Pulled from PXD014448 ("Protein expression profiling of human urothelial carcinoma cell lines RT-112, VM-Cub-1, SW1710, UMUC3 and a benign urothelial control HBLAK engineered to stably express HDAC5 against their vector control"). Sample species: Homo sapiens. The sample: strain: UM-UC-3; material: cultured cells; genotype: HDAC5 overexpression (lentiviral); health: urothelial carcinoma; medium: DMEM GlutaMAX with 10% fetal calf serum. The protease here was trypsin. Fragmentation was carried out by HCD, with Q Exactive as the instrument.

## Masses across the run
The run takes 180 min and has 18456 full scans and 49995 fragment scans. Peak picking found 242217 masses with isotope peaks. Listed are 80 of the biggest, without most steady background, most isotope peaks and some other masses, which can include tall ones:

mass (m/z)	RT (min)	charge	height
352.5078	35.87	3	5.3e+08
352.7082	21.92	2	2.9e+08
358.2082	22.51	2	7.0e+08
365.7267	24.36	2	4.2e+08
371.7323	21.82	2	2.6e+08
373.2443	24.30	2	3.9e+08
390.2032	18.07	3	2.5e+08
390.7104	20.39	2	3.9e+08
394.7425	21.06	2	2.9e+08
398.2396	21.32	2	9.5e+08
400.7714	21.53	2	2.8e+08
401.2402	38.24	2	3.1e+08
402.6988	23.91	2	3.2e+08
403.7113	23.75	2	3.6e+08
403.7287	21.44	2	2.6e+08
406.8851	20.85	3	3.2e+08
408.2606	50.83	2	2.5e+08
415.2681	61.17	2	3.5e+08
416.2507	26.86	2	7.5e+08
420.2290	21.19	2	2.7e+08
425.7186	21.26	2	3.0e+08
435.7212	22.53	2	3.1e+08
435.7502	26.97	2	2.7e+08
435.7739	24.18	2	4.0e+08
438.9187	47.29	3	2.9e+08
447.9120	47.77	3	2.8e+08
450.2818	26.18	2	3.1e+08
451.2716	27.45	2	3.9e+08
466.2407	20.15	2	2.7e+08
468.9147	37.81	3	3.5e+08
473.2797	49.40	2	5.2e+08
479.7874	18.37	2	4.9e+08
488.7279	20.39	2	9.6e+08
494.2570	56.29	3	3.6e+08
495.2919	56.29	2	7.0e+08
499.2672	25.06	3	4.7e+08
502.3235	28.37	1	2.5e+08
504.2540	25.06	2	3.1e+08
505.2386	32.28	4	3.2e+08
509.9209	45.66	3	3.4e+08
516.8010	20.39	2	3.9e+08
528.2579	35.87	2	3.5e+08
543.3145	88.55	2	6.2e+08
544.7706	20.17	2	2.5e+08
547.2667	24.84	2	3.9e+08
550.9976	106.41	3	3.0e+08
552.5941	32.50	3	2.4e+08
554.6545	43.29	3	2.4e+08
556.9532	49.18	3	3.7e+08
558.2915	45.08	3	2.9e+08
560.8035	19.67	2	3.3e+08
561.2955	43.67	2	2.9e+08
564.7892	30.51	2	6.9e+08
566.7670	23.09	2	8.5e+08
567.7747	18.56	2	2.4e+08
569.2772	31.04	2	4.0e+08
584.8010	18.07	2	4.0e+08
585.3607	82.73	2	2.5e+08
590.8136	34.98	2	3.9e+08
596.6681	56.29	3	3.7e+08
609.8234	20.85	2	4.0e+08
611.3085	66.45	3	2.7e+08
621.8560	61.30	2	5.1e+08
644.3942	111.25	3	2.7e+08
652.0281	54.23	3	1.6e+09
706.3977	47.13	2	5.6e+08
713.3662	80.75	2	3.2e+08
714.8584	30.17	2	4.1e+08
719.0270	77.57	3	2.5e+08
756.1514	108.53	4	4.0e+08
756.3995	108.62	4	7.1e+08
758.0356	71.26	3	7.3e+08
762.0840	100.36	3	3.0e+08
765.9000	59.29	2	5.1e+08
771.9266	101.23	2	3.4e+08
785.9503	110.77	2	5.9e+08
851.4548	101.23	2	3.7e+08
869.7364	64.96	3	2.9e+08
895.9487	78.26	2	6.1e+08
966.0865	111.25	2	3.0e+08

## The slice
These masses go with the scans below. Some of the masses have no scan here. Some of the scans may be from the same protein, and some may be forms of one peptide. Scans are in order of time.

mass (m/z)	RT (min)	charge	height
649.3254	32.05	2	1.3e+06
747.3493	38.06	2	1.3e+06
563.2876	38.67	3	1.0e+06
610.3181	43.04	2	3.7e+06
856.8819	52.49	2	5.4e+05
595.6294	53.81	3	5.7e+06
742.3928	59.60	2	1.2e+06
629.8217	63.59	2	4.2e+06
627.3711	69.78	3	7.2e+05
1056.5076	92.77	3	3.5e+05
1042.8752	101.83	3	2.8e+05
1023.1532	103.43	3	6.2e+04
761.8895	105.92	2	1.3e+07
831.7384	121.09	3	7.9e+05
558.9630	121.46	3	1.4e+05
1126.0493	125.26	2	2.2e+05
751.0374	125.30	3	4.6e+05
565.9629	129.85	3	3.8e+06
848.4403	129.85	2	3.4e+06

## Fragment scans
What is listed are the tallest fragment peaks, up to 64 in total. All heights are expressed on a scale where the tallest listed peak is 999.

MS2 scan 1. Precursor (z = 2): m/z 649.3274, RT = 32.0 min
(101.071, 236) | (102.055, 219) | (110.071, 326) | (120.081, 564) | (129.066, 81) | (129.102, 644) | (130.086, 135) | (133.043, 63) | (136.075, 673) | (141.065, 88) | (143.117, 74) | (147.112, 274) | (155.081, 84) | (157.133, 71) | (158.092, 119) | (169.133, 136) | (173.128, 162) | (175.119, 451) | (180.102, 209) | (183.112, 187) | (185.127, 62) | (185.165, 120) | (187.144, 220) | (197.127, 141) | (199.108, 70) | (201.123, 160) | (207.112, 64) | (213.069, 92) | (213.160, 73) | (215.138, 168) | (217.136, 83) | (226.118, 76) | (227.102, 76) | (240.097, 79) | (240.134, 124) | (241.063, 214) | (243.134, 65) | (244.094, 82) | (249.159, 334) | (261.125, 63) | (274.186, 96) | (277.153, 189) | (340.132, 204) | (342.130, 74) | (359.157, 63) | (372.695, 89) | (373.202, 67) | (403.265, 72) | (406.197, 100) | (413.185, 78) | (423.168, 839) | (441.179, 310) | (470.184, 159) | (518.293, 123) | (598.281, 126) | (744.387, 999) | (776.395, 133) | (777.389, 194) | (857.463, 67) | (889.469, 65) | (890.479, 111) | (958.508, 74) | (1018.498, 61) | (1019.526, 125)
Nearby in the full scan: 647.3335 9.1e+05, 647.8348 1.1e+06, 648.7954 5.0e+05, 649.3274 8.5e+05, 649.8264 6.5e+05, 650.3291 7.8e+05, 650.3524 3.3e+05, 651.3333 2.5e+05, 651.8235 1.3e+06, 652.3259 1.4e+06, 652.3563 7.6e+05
Annotation: 744.387 y6 | 423.168 b4-H2O | 129.102 y1-H2O | 441.179 b4 | 147.112 y1 | 101.071 Q immonium | 102.055 E immonium | 241.063 b2 | 340.132 b3 | 470.184 int(PEDQ) | 130.086 y1-NH3 | 598.281 int(PEDQK) | 518.293 y4 | 213.069 a2 | 372.695 y6^2 | 413.185 a4 | 342.130 int(PED) | 958.508 y8 | 403.265 y3 | 857.463 y7
Possible identities:
1. C[Pyro-carbamidomethyl]PVTIPEDQKK, probability 0.75

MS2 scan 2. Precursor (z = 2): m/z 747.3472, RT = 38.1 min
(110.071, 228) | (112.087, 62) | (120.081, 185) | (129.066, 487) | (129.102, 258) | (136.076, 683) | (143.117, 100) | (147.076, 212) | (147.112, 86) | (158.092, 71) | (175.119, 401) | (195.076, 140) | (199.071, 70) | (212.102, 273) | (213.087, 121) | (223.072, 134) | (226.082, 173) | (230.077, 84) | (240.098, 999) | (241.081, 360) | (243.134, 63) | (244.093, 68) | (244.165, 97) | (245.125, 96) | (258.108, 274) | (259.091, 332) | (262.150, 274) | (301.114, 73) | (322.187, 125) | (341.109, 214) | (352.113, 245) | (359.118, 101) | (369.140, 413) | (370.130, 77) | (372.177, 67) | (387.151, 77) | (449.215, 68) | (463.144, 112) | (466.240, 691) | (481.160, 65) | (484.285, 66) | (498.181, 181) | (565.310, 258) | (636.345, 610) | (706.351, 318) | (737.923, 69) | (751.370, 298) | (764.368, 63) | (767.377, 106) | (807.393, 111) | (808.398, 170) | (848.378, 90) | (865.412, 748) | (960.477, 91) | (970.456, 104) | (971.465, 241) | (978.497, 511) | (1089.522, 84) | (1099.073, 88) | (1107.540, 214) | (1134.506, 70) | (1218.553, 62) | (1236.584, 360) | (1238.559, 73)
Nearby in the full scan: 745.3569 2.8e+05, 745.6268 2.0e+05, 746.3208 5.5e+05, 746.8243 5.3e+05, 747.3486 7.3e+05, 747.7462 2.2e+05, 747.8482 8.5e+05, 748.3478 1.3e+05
Annotation: 240.098 b2-H2O | 865.412 y8 | 466.240 y4 | 636.345 y6 | 978.497 y9 | 369.140 b3-H2O | 175.119 y1 | 241.081 b2-NH3 | 1236.584 y11 | 259.091 int(EE) | 751.370 y7 | 258.108 b2 | 262.150 y2 | 565.310 y5 | 1107.540 y10 | 120.081 F immonium | 498.181 b4-H2O | 245.125 y2-NH3 | 230.077 int(ND) | 1089.522 y10-H2O | 387.151 b3 | 301.114 int(NDA) | 158.092 y1-NH3 | 449.215 y4-NH3 | 372.177 int(EEL) | 243.134 int(EL) | 112.087 R-NH3 immonium
Possible identities:
1. EQEELNDAVGFSR, probability 0.99

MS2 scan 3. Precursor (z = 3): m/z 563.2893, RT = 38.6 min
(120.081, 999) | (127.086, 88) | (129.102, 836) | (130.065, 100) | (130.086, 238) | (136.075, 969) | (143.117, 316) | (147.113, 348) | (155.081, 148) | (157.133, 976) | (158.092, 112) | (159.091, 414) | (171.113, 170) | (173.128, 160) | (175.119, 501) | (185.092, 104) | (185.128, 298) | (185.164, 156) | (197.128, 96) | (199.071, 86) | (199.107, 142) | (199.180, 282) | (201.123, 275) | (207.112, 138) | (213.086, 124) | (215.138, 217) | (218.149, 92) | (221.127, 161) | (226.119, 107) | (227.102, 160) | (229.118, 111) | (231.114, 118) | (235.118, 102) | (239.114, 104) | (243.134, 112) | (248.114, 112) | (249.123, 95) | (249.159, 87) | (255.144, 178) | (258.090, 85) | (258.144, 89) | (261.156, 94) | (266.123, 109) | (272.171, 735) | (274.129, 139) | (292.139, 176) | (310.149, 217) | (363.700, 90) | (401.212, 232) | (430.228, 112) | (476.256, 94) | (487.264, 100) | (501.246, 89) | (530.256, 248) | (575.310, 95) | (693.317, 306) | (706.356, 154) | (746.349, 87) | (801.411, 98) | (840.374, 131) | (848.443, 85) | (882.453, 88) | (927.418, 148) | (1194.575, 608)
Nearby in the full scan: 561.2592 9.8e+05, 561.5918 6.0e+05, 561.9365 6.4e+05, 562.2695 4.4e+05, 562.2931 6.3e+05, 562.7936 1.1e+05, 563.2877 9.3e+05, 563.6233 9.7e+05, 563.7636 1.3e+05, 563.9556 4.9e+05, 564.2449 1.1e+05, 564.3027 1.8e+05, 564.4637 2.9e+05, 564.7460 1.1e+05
Annotation: 120.081 F immonium | 157.133 a2 | 136.075 Y immonium | 272.171 y2 | 1194.575 y10 | 175.119 y1 | 143.117 int(GI-CO) | 693.317 y5 | 185.128 b2 | 201.123 int(IS) | 530.256 y4 | 401.212 y3 | 310.149 int(ATH) | 255.144 y2-NH3 | 292.139 int(HPG) | 171.113 int(GI) | 227.102 int(EP) | 173.128 int(IS-CO) | 927.418 y7 | 155.081 int(PG) | 199.107 int(EP-CO) | 158.092 y1-NH3 | 239.114 int(TH) | 235.118 int(HP) | 476.256 b5-H2O | 258.144 int(GIS) | 127.086 int(PG-CO)
Possible identities:
1. ALATHPGISFYEEPR, probability 0.90

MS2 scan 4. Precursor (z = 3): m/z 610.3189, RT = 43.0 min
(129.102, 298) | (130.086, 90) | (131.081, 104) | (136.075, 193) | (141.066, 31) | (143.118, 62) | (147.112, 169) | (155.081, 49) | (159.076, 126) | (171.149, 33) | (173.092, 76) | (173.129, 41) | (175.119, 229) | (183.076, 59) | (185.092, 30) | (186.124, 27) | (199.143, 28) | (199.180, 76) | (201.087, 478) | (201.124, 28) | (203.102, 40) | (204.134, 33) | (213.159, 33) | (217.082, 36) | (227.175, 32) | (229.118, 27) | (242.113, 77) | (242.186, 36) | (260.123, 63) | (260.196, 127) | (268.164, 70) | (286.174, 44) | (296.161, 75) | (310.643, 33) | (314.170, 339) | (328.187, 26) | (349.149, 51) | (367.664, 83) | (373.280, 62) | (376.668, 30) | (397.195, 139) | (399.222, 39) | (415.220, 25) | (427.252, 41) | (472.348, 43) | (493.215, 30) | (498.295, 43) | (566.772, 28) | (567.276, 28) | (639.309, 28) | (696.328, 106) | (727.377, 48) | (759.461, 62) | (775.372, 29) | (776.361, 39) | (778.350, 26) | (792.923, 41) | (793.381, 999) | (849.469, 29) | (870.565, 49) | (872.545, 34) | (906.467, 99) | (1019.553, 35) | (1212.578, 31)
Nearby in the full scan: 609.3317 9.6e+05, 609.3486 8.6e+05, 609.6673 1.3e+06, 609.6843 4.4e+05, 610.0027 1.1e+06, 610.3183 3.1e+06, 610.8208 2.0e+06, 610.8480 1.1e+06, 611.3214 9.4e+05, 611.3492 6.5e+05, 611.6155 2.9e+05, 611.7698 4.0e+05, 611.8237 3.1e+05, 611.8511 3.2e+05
Annotation: no ion series assigned
Possible identities: unknown

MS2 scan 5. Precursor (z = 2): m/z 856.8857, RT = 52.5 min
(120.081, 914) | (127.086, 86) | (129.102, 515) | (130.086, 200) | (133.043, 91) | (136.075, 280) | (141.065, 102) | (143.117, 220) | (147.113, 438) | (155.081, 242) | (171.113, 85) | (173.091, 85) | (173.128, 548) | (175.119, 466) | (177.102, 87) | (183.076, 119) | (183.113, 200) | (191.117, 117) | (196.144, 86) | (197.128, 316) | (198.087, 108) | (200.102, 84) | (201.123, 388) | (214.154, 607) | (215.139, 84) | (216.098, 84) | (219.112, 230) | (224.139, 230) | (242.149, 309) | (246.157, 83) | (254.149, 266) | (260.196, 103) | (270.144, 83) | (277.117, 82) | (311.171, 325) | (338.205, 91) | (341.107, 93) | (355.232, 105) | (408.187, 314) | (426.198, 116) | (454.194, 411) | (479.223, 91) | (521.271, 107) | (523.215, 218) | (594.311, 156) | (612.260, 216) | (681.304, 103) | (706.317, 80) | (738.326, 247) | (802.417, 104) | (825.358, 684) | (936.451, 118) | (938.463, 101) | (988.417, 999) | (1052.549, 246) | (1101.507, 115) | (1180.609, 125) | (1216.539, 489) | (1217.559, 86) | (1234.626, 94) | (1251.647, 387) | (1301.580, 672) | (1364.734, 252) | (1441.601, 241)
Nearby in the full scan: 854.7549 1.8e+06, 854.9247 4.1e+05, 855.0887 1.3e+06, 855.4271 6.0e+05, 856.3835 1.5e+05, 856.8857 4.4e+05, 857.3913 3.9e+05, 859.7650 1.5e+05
Annotation: 988.417 y8 | 825.358 y7 | 129.102 y1-H2O | 1216.539 y10 | 147.113 y1 | 408.187 b5-H2O | 136.075 Y immonium | 254.149 b3-H2O | 738.326 y6 | 1441.601 y13 | 612.260 b7 | 130.086 y1-NH3 | 426.198 b5 | 1101.507 y9 | 521.271 y4 | 260.196 y2 | 681.304 y5 | 141.065 b2-H2O | 341.107 int(N[Ammonia-loss]GAD) | 133.043 C(cam) immonium | 479.223 b6-H2O
Possible identities:
1. ASLN[Ammonia-loss]GADIYSGC[Carbamidomethyl]C[Carbamidomethyl]TLK, probability 0.75

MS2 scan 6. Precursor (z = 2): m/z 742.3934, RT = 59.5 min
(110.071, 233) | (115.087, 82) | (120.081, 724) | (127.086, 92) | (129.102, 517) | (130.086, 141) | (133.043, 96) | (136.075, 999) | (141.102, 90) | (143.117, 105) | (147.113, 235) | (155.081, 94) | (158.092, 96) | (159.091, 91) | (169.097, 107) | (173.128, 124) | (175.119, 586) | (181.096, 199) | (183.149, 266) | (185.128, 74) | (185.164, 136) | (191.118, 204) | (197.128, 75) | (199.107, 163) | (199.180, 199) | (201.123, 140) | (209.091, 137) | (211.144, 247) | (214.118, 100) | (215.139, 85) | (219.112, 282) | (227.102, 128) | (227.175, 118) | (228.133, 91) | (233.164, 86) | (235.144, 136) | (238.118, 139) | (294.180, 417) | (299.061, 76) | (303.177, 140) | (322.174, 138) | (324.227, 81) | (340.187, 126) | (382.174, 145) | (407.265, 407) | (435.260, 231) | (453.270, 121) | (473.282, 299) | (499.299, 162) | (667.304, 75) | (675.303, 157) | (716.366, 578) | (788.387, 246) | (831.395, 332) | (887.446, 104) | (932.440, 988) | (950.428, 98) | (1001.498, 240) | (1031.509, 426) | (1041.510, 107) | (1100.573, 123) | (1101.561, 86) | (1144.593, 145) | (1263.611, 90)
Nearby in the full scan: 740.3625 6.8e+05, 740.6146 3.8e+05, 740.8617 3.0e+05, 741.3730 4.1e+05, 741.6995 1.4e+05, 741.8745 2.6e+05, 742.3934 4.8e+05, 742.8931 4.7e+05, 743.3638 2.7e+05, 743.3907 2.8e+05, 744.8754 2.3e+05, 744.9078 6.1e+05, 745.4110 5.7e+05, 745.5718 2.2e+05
Annotation: 932.440 y9 | 175.119 y1 | 716.366 y7 | 1031.509 y10 | 831.395 y8 | 473.282 y4 | 435.260 b4-H2O | 199.107 a2 | 1144.593 y11 | 322.174 b3-H2O | 209.091 b2-H2O | 227.102 b2 | 340.187 b3 | 453.270 b4 | 158.092 y1-NH3 | 324.227 int(PLL)
Possible identities:
1. EPLLVTN[Deamidated]GADNALR, probability 0.99

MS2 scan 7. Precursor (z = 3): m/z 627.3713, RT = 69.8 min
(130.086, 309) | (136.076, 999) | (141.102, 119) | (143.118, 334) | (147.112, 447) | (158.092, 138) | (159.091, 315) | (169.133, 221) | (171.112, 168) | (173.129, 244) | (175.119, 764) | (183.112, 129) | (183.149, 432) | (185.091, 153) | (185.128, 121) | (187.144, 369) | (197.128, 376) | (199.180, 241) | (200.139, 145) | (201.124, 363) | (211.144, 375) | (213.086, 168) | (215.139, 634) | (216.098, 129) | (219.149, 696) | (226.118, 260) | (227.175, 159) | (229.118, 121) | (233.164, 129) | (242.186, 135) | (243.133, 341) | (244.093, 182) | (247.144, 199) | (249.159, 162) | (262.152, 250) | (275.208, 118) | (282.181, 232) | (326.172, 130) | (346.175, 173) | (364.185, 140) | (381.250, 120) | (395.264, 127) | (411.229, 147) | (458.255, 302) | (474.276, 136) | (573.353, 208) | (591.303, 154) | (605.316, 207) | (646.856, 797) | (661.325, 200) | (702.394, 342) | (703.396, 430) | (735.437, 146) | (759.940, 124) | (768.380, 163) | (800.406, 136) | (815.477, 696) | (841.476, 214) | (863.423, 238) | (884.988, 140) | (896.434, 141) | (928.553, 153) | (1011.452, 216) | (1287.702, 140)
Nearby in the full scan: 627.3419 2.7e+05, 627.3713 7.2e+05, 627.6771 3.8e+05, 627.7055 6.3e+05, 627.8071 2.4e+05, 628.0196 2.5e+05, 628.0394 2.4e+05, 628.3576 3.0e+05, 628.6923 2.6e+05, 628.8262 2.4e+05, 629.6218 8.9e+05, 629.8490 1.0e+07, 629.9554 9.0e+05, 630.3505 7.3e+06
Annotation: 175.119 y1 | 815.477 y7 | 183.149 a2 | 211.144 b2 | 702.394 y6 | 282.181 int(PLA) | 573.353 y5 | 928.553 y8 | 1287.702 y12 | 158.092 y1-NH3 | 474.276 y4 | 395.264 b4 | 381.250 int(PLAV)
Possible identities:
1. LPLAVVGSNTIIEVNGKR, probability 0.99

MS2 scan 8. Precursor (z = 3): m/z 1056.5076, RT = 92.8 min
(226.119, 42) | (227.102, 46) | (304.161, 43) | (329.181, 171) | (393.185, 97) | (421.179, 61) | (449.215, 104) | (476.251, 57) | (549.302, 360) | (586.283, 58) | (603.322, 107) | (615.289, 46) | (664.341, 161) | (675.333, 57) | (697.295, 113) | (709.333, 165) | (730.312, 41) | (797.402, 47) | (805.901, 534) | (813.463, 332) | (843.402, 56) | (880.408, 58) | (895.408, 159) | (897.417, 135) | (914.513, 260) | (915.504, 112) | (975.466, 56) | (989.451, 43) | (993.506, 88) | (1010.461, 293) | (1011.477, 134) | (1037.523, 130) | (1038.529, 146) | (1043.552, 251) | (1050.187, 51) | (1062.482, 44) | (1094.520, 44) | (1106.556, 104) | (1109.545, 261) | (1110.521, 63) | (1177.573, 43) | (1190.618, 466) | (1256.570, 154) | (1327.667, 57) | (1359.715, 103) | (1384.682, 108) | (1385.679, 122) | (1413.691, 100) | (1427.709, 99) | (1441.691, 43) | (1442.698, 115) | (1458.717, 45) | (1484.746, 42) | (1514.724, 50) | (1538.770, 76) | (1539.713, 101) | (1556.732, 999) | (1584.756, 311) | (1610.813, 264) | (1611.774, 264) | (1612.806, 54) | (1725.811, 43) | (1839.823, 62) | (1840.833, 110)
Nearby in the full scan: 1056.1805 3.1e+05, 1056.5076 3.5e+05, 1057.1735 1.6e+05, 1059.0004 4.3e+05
Annotation: 1556.732 b15 | 805.901 y13^2 | 1190.618 y9 | 813.463 y6 | 1610.813 y13 | 914.513 y7 | 1043.552 y8 | 329.181 int(NTL) | 664.341 y10^2 | 897.417 b8 | 1385.679 y11 13C | 1442.698 b14 13C | 697.295 int(PEGHFE) | 1840.833 b18 13C | 1384.682 y11 | 603.322 y4 | 449.215 b8^2 | 1539.713 b15-NH3 | 1839.823 b18 | 421.179 int(PEGH) | 880.408 b8-NH3 | 1327.667 y10 | 1050.187 prec-H2O^3 | 797.402 y13-NH3^2 | 227.102 int(PE) | 1062.482 b20^2 | 1441.691 b14 | 1725.811 y14 | 304.161 y2 | 1177.573 y21-NH3^2
Possible identities:
1. RFSFSGNTLVSSSADPEGHFETPIWIER via the M+1 peak, probability 0.60

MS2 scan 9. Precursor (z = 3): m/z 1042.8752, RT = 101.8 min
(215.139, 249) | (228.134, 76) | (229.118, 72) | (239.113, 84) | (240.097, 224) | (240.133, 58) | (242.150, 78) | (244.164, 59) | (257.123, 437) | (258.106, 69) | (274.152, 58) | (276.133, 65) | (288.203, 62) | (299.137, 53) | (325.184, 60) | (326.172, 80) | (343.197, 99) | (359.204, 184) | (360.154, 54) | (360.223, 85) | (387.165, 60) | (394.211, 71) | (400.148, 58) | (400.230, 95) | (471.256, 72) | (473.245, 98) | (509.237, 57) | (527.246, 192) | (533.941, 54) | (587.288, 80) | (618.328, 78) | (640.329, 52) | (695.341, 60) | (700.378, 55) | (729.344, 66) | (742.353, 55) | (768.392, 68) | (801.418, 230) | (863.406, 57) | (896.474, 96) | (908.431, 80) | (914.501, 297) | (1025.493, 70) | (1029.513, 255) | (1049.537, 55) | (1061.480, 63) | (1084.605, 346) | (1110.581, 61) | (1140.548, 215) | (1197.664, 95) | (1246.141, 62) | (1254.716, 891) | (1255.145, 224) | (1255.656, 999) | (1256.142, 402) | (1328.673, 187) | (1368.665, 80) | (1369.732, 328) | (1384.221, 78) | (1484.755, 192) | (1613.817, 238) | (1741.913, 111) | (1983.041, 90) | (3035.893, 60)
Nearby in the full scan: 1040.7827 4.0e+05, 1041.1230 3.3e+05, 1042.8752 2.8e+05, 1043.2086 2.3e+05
Annotation: 1254.716 y12 | 257.123 int(QQ) | 1084.605 y10 | 1369.732 y13 | 914.501 y8 | 215.139 b2 | 1613.817 y15 | 801.418 y7 | 1255.145 y24^2 | 527.246 int(PGGSID) | 1484.755 y14 | 1328.673 y25^2 | 359.204 y3 | 1741.913 y16 | 343.197 b3 | 473.245 y4 | 1983.041 y18 | 1368.665 b13-NH3 | 326.172 b3-NH3 | 587.288 y5 | 618.328 b5 | 242.150 int(LQ) | 228.134 int(LN) | 229.118 int(ID) | 471.256 b4 | 276.133 int(QF) | 1246.141 y24-H2O^2 | 325.184 b3-H2O | 1049.537 y19^2 | 700.378 y6 | 299.137 int(NPS)
Possible identities:
1. TLQQFPGGSIDLQKEDN[Deamidated]GIGILTLNNPSR, probability 0.99

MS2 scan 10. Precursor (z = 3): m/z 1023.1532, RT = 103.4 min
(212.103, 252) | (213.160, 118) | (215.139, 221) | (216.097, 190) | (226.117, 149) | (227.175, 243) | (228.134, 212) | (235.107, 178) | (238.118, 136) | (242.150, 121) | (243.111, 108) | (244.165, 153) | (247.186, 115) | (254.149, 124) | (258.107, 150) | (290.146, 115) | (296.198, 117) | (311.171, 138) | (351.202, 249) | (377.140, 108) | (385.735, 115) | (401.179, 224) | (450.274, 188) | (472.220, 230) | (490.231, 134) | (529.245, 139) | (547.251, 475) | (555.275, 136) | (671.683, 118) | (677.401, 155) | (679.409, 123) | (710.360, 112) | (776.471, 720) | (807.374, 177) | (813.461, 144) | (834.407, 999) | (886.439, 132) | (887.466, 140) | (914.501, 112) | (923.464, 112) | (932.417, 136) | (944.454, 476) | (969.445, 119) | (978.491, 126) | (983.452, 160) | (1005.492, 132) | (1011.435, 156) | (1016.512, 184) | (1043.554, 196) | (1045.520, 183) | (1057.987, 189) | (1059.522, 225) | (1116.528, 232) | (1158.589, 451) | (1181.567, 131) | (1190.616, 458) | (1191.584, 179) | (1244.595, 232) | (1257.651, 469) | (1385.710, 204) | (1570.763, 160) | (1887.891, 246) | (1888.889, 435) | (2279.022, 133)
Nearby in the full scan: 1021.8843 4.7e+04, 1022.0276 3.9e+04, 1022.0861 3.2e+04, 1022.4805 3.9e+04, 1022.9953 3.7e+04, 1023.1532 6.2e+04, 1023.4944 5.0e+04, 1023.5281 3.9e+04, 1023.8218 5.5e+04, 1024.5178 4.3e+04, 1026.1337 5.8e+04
Annotation: 834.407 y13^2 | 1190.616 y9 | 1043.554 y8 | 1057.987 y18^2 | 235.107 b2 | 1570.763 y12 | 813.461 y6 | 914.501 y7
Possible identities:
1. FSFSGNTLVSSSADPEGH[Carbamidomethyl]FETPIWIER, probability 0.35

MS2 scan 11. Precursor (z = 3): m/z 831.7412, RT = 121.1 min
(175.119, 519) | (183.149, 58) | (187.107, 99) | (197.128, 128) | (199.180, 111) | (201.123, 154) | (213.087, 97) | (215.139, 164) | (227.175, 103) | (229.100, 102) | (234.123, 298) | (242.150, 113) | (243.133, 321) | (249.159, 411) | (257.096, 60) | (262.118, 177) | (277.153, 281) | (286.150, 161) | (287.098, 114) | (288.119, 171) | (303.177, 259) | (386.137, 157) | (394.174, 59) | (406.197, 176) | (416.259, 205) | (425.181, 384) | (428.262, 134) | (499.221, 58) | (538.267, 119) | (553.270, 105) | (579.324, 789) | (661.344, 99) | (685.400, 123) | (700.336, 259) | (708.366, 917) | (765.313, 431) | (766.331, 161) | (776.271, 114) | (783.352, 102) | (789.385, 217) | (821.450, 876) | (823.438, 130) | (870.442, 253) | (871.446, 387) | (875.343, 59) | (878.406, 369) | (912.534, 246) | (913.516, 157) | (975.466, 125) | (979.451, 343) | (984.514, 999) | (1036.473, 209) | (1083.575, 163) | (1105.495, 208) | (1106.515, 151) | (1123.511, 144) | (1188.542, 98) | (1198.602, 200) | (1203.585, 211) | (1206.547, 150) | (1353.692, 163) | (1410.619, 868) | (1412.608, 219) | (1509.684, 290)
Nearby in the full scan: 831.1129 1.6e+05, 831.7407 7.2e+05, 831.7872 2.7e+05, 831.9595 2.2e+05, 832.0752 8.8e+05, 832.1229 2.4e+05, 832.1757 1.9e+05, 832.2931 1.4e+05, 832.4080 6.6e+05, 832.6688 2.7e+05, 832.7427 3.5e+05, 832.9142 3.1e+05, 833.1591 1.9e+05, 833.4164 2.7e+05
Annotation: 984.514 y7 | 708.366 y5 | 821.450 y6 | 1410.619 b13 | 579.324 y4 | 175.119 y1 | 249.159 int(YL-CO) | 878.406 b7 | 979.451 b8 | 243.133 int(LE) | 1509.684 b14 | 277.153 int(YL) | 303.177 y2 | 1036.473 b9 | 1105.495 b10-H2O | 416.259 y3 | 1198.602 y9 | 406.197 int(YLE) | 288.119 int(TAD) | 215.139 int(LT) | 1083.575 y8 | 286.150 y2-NH3 | 386.137 b3 | 1206.547 b11-H2O | 1123.511 b10 | 197.128 int(LT-H2O) | 242.150 int(IQ) | 229.100 a2 | 257.096 b2 | 499.221 b4
Possible identities:
1. C[Pyro-carbamidomethyl]LELEHLTGSTADVYLEYIQR, probability 0.75

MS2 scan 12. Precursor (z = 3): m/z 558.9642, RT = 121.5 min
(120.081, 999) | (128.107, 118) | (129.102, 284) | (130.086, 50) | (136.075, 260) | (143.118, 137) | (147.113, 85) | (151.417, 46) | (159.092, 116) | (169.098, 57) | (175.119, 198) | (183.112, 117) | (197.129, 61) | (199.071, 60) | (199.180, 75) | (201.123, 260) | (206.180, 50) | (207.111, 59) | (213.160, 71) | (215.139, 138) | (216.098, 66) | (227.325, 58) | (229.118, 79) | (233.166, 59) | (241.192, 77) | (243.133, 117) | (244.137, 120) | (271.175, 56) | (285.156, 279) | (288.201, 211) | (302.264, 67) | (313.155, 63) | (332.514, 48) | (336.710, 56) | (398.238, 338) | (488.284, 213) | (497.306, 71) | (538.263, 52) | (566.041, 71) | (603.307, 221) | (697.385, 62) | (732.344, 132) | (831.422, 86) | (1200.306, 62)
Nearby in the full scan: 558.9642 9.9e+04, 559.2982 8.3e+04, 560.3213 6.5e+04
Annotation: 120.081 F immonium | 398.238 b3 | 285.156 b2 | 201.123 int(VE-CO) | 603.307 y5 | 488.284 y4 | 288.201 y2 | 175.119 y1 | 215.139 int(EL-CO) | 143.118 a1 | 732.344 y6 | 243.133 int(EL) | 831.422 y7 | 229.118 int(VE) | 497.306 b4 | 213.160 int(LV) | 697.385 b6 | 271.175 y2-NH3
Possible identities:
1. [Carbamidomethyl]-LNLVEAFVEDAELR, probability 0.75

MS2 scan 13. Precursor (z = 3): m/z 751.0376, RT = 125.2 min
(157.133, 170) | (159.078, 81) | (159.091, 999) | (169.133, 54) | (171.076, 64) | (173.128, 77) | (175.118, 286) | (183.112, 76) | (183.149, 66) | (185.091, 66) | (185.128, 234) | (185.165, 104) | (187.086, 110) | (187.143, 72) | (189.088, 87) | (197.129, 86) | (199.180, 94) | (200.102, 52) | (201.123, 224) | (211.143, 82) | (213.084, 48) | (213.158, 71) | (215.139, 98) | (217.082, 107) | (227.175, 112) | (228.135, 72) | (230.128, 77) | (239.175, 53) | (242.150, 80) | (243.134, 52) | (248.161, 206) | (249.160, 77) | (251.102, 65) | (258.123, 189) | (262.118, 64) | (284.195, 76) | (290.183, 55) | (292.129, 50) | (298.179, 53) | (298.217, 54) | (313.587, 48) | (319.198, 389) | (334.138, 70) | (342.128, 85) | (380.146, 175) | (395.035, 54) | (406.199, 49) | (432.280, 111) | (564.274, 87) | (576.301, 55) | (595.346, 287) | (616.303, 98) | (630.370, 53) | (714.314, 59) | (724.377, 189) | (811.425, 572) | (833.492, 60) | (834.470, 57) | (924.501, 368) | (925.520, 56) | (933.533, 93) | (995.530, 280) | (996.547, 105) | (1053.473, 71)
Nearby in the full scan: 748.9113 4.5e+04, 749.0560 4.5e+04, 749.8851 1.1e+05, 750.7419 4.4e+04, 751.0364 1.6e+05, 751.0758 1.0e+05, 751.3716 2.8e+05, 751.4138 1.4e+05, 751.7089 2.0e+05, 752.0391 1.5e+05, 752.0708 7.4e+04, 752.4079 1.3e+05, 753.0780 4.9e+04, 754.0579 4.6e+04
Annotation: 159.091 W immonium | 811.425 y7 | 319.198 y3 | 924.501 y8 | 595.346 y5 | 995.530 y9 | 185.128 int(LA) | 201.123 int(IS) | 248.161 y2 | 258.123 int(AW) | 724.377 y6 | 380.146 int(TYD) | 157.133 int(LA-CO) | 432.280 y4 | 217.082 int(SE) | 189.088 int(TS) | 159.078 b2 | 242.150 int(GLA) | 173.128 int(IS-CO) | 230.128 int(AW-CO) | 183.112 int(IS-H2O) | 171.076 int(TS-H2O) | 262.118 int(GFG) | 298.179 y5^2 | 406.199 int(EYI)
Possible identities:
1. GTSTYDGFGLAWAISEYIATK, probability 0.90

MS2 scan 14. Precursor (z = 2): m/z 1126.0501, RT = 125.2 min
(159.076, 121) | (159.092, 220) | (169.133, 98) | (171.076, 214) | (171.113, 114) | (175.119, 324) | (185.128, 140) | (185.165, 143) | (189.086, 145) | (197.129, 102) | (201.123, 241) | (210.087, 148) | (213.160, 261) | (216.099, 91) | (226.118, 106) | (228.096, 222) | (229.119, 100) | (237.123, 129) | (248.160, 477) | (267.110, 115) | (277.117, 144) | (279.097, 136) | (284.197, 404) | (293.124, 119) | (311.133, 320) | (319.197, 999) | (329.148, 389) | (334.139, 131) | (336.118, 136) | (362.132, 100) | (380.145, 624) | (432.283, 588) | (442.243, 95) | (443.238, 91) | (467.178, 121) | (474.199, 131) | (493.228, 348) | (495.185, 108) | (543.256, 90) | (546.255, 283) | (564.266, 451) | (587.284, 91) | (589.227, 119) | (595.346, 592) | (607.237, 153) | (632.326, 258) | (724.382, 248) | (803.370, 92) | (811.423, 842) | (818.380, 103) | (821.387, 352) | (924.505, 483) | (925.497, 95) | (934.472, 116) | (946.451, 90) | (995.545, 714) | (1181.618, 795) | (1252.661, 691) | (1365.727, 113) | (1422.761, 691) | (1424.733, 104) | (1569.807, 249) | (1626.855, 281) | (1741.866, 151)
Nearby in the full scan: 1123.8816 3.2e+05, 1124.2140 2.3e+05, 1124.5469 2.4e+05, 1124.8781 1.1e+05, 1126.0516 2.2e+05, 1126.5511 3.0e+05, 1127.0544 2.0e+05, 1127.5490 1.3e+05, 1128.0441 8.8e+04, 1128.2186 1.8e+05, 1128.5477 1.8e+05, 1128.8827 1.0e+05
The same neutral mass as scan 13, at another charge and at about the same time. Shared peaks include that scan's y2, y3, y4, y5, y6, y7, y8 and y9.
Annotation: 319.197 y3 | 811.423 y7 | 1181.618 y10 | 995.545 y9 | 1252.661 y11 | 1422.761 y13 | 380.145 int(TYD) | 595.346 y5 | 432.283 y4 | 924.505 y8 | 248.160 y2 | 329.148 b4-H2O | 493.228 int(ISEY) | 1626.855 y15 | 1569.807 y14 | 724.382 y6 | 201.123 int(IS) | 228.096 b3-H2O | 159.092 W immonium | 171.076 int(TS-H2O) | 607.237 b6-H2O | 1741.866 y16 | 189.086 int(TS) | 185.128 int(LA) | 336.118 int(YDG) | 279.097 int(YD) | 159.076 b2 | 467.178 int(STYD) | 171.113 int(GL) | 1365.727 y12 | 362.132 int(TYD-H2O) | 442.243 int(LAWA)
Possible identities:
1. GTSTYDGFGLAWAISEYIATK, probability 0.99

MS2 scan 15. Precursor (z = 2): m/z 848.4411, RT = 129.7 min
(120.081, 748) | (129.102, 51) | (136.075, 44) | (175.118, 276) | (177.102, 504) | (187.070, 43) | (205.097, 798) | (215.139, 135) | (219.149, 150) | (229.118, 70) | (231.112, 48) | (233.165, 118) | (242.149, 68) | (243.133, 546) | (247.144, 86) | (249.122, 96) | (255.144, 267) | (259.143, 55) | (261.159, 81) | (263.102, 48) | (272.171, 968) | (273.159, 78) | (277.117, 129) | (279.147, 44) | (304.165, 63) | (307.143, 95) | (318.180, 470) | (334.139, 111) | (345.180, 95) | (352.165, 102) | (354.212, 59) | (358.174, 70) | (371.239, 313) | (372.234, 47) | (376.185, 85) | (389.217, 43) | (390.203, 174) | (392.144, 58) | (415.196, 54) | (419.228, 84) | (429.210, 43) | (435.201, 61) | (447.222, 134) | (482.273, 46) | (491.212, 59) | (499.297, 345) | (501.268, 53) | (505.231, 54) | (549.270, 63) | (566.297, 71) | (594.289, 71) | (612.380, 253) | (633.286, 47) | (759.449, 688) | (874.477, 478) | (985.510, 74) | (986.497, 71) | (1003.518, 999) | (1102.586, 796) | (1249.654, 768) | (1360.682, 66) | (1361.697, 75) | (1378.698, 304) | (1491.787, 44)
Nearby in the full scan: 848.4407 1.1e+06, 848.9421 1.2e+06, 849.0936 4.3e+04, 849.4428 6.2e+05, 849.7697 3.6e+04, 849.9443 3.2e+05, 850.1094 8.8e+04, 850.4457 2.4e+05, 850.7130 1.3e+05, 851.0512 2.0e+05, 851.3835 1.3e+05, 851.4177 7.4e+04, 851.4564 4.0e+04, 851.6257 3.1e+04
Annotation: 1003.518 y8 | 272.171 y2 | 205.097 b2 | 1102.586 y9 | 1249.654 y10 | 120.081 F immonium | 759.449 y6 | 243.133 int(LE) | 177.102 a2 | 874.477 y7 | 318.180 b3 | 499.297 y4 | 371.239 y3 | 1378.698 y11 | 175.118 y1 | 255.144 y2-NH3 | 612.380 y5 | 390.203 int(FLE) | 219.149 int(FV-CO) | 215.139 int(LE-CO) | 447.222 b4 | 277.117 int(EF) | 233.165 int(FL-CO) | 249.122 int(EF-CO) | 247.144 int(FV) | 376.185 int(EFV) | 419.228 a4 | 261.159 int(FL) | 985.510 y8-H2O | 566.297 a5 | 986.497 y8-NH3 | 594.289 b5 | 358.174 int(EFV-H2O) | 229.118 int(VE) | 242.149 int(IQ) | 1360.682 y11-H2O | 491.212 int(FVED) | 354.212 y3-NH3 | 392.144 int(EDF) | 505.231 int(EFVE) | 263.102 int(DF) | 482.273 y4-NH3 | 1491.787 y12 | 429.210 b4-H2O | 389.217 int(FIQ)
Possible identities:
1. GFLEFVEDFIQVPR, probability 0.99

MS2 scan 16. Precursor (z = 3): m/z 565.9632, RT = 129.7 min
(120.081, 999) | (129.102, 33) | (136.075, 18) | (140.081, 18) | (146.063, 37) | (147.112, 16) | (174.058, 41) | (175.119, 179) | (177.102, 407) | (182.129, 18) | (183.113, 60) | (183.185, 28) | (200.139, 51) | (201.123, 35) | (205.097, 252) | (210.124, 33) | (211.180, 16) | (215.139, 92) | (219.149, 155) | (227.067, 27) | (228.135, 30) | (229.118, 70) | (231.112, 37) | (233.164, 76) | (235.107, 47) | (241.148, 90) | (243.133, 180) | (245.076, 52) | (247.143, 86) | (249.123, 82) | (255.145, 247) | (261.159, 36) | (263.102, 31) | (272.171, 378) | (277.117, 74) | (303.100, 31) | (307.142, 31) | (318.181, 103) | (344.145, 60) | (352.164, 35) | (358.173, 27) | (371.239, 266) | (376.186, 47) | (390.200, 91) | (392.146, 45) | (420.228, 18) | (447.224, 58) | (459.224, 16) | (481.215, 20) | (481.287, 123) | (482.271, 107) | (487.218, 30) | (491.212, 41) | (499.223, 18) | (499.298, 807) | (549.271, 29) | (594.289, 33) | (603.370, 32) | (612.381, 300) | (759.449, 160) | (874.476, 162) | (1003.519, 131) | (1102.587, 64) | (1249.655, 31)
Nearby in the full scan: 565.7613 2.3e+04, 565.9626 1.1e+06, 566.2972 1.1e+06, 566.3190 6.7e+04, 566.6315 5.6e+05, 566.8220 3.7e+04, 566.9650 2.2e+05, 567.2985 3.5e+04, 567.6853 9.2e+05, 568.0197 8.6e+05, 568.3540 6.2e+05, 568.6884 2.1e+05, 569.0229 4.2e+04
Same neutral mass as scan 15, in a different charge state and at about the same time. Recurring here: that scan's y3, y4, y5, y6, y7, y8, y9 and y10.
Annotation: 120.081 F immonium | 499.298 y4 | 177.102 a2 | 272.171 y2 | 612.381 y5 | 371.239 y3 | 205.097 b2 | 255.145 y2-NH3 | 243.133 int(LE) | 175.119 y1 | 874.476 y7 | 759.449 y6 | 219.149 int(FV-CO) | 1003.519 y8 | 481.287 y4-H2O | 482.271 y4-NH3 | 318.181 b3 | 215.139 int(LE-CO) | 390.200 int(FLE) | 247.143 int(FV) | 249.123 int(EF-CO) | 233.164 int(FL-CO) | 277.117 int(EF) | 229.118 int(VE) | 1102.587 y9 | 344.145 int(VED) | 447.224 b4 | 245.076 int(ED) | 200.139 int(QV-CO) | 235.107 int(DF-CO) | 376.186 int(EFV) | 392.146 int(EDF) | 491.212 int(FVED) | 261.159 int(FL) | 201.123 int(VE-CO) | 594.289 b5 | 1249.655 y10 | 263.102 int(DF) | 228.135 int(QV) | 358.173 int(EFV-H2O) | 227.067 int(ED-H2O)
Possible identities:
1. GFLEFVEDFIQVPR, probability 0.99

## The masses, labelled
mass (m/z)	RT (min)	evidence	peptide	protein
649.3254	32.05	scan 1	C[Pyro-carbamidomethyl]PVTIPEDQKK (uncertain)	PARN, if the peptide is right
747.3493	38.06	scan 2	EQEELNDAVGFSR	PARN
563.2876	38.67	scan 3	ALATHPGISFYEEPR	GTF3C1
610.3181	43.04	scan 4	no label	-
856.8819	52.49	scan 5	ASLN[Ammonia-loss]GADIYSGC[Carbamidomethyl]C[Carbamidomethyl]TLK (uncertain)	HNRNPL, if the peptide is right
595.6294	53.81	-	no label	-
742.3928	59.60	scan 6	EPLLVTN[Deamidated]GADNALR	WDR36
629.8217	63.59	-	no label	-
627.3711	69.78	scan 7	LPLAVVGSNTIIEVNGKR	SEPTIN7
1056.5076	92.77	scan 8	RFSFSGNTLVSSSADPEGHFETPIWIER via the M+1 peak (uncertain)	GANAB, if the peptide is right
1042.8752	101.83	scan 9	TLQQFPGGSIDLQKEDN[Deamidated]GIGILTLNNPSR	ECHDC1
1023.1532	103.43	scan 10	FSFSGNTLVSSSADPEGH[Carbamidomethyl]FETPIWIER (only a guess)	GANAB, if the peptide is right
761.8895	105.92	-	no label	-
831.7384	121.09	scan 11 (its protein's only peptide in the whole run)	C[Pyro-carbamidomethyl]LELEHLTGSTADVYLEYIQR (uncertain)	MRPS10, if the peptide is right (rests on one peptide)
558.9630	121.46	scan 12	[Carbamidomethyl]-LNLVEAFVEDAELR (uncertain)	MSH2, if the peptide is right
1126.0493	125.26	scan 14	GTSTYDGFGLAWAISEYIATK	MSH2
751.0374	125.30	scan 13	GTSTYDGFGLAWAISEYIATK	MSH2
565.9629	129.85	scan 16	GFLEFVEDFIQVPR	FXR1
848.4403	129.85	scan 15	GFLEFVEDFIQVPR	FXR1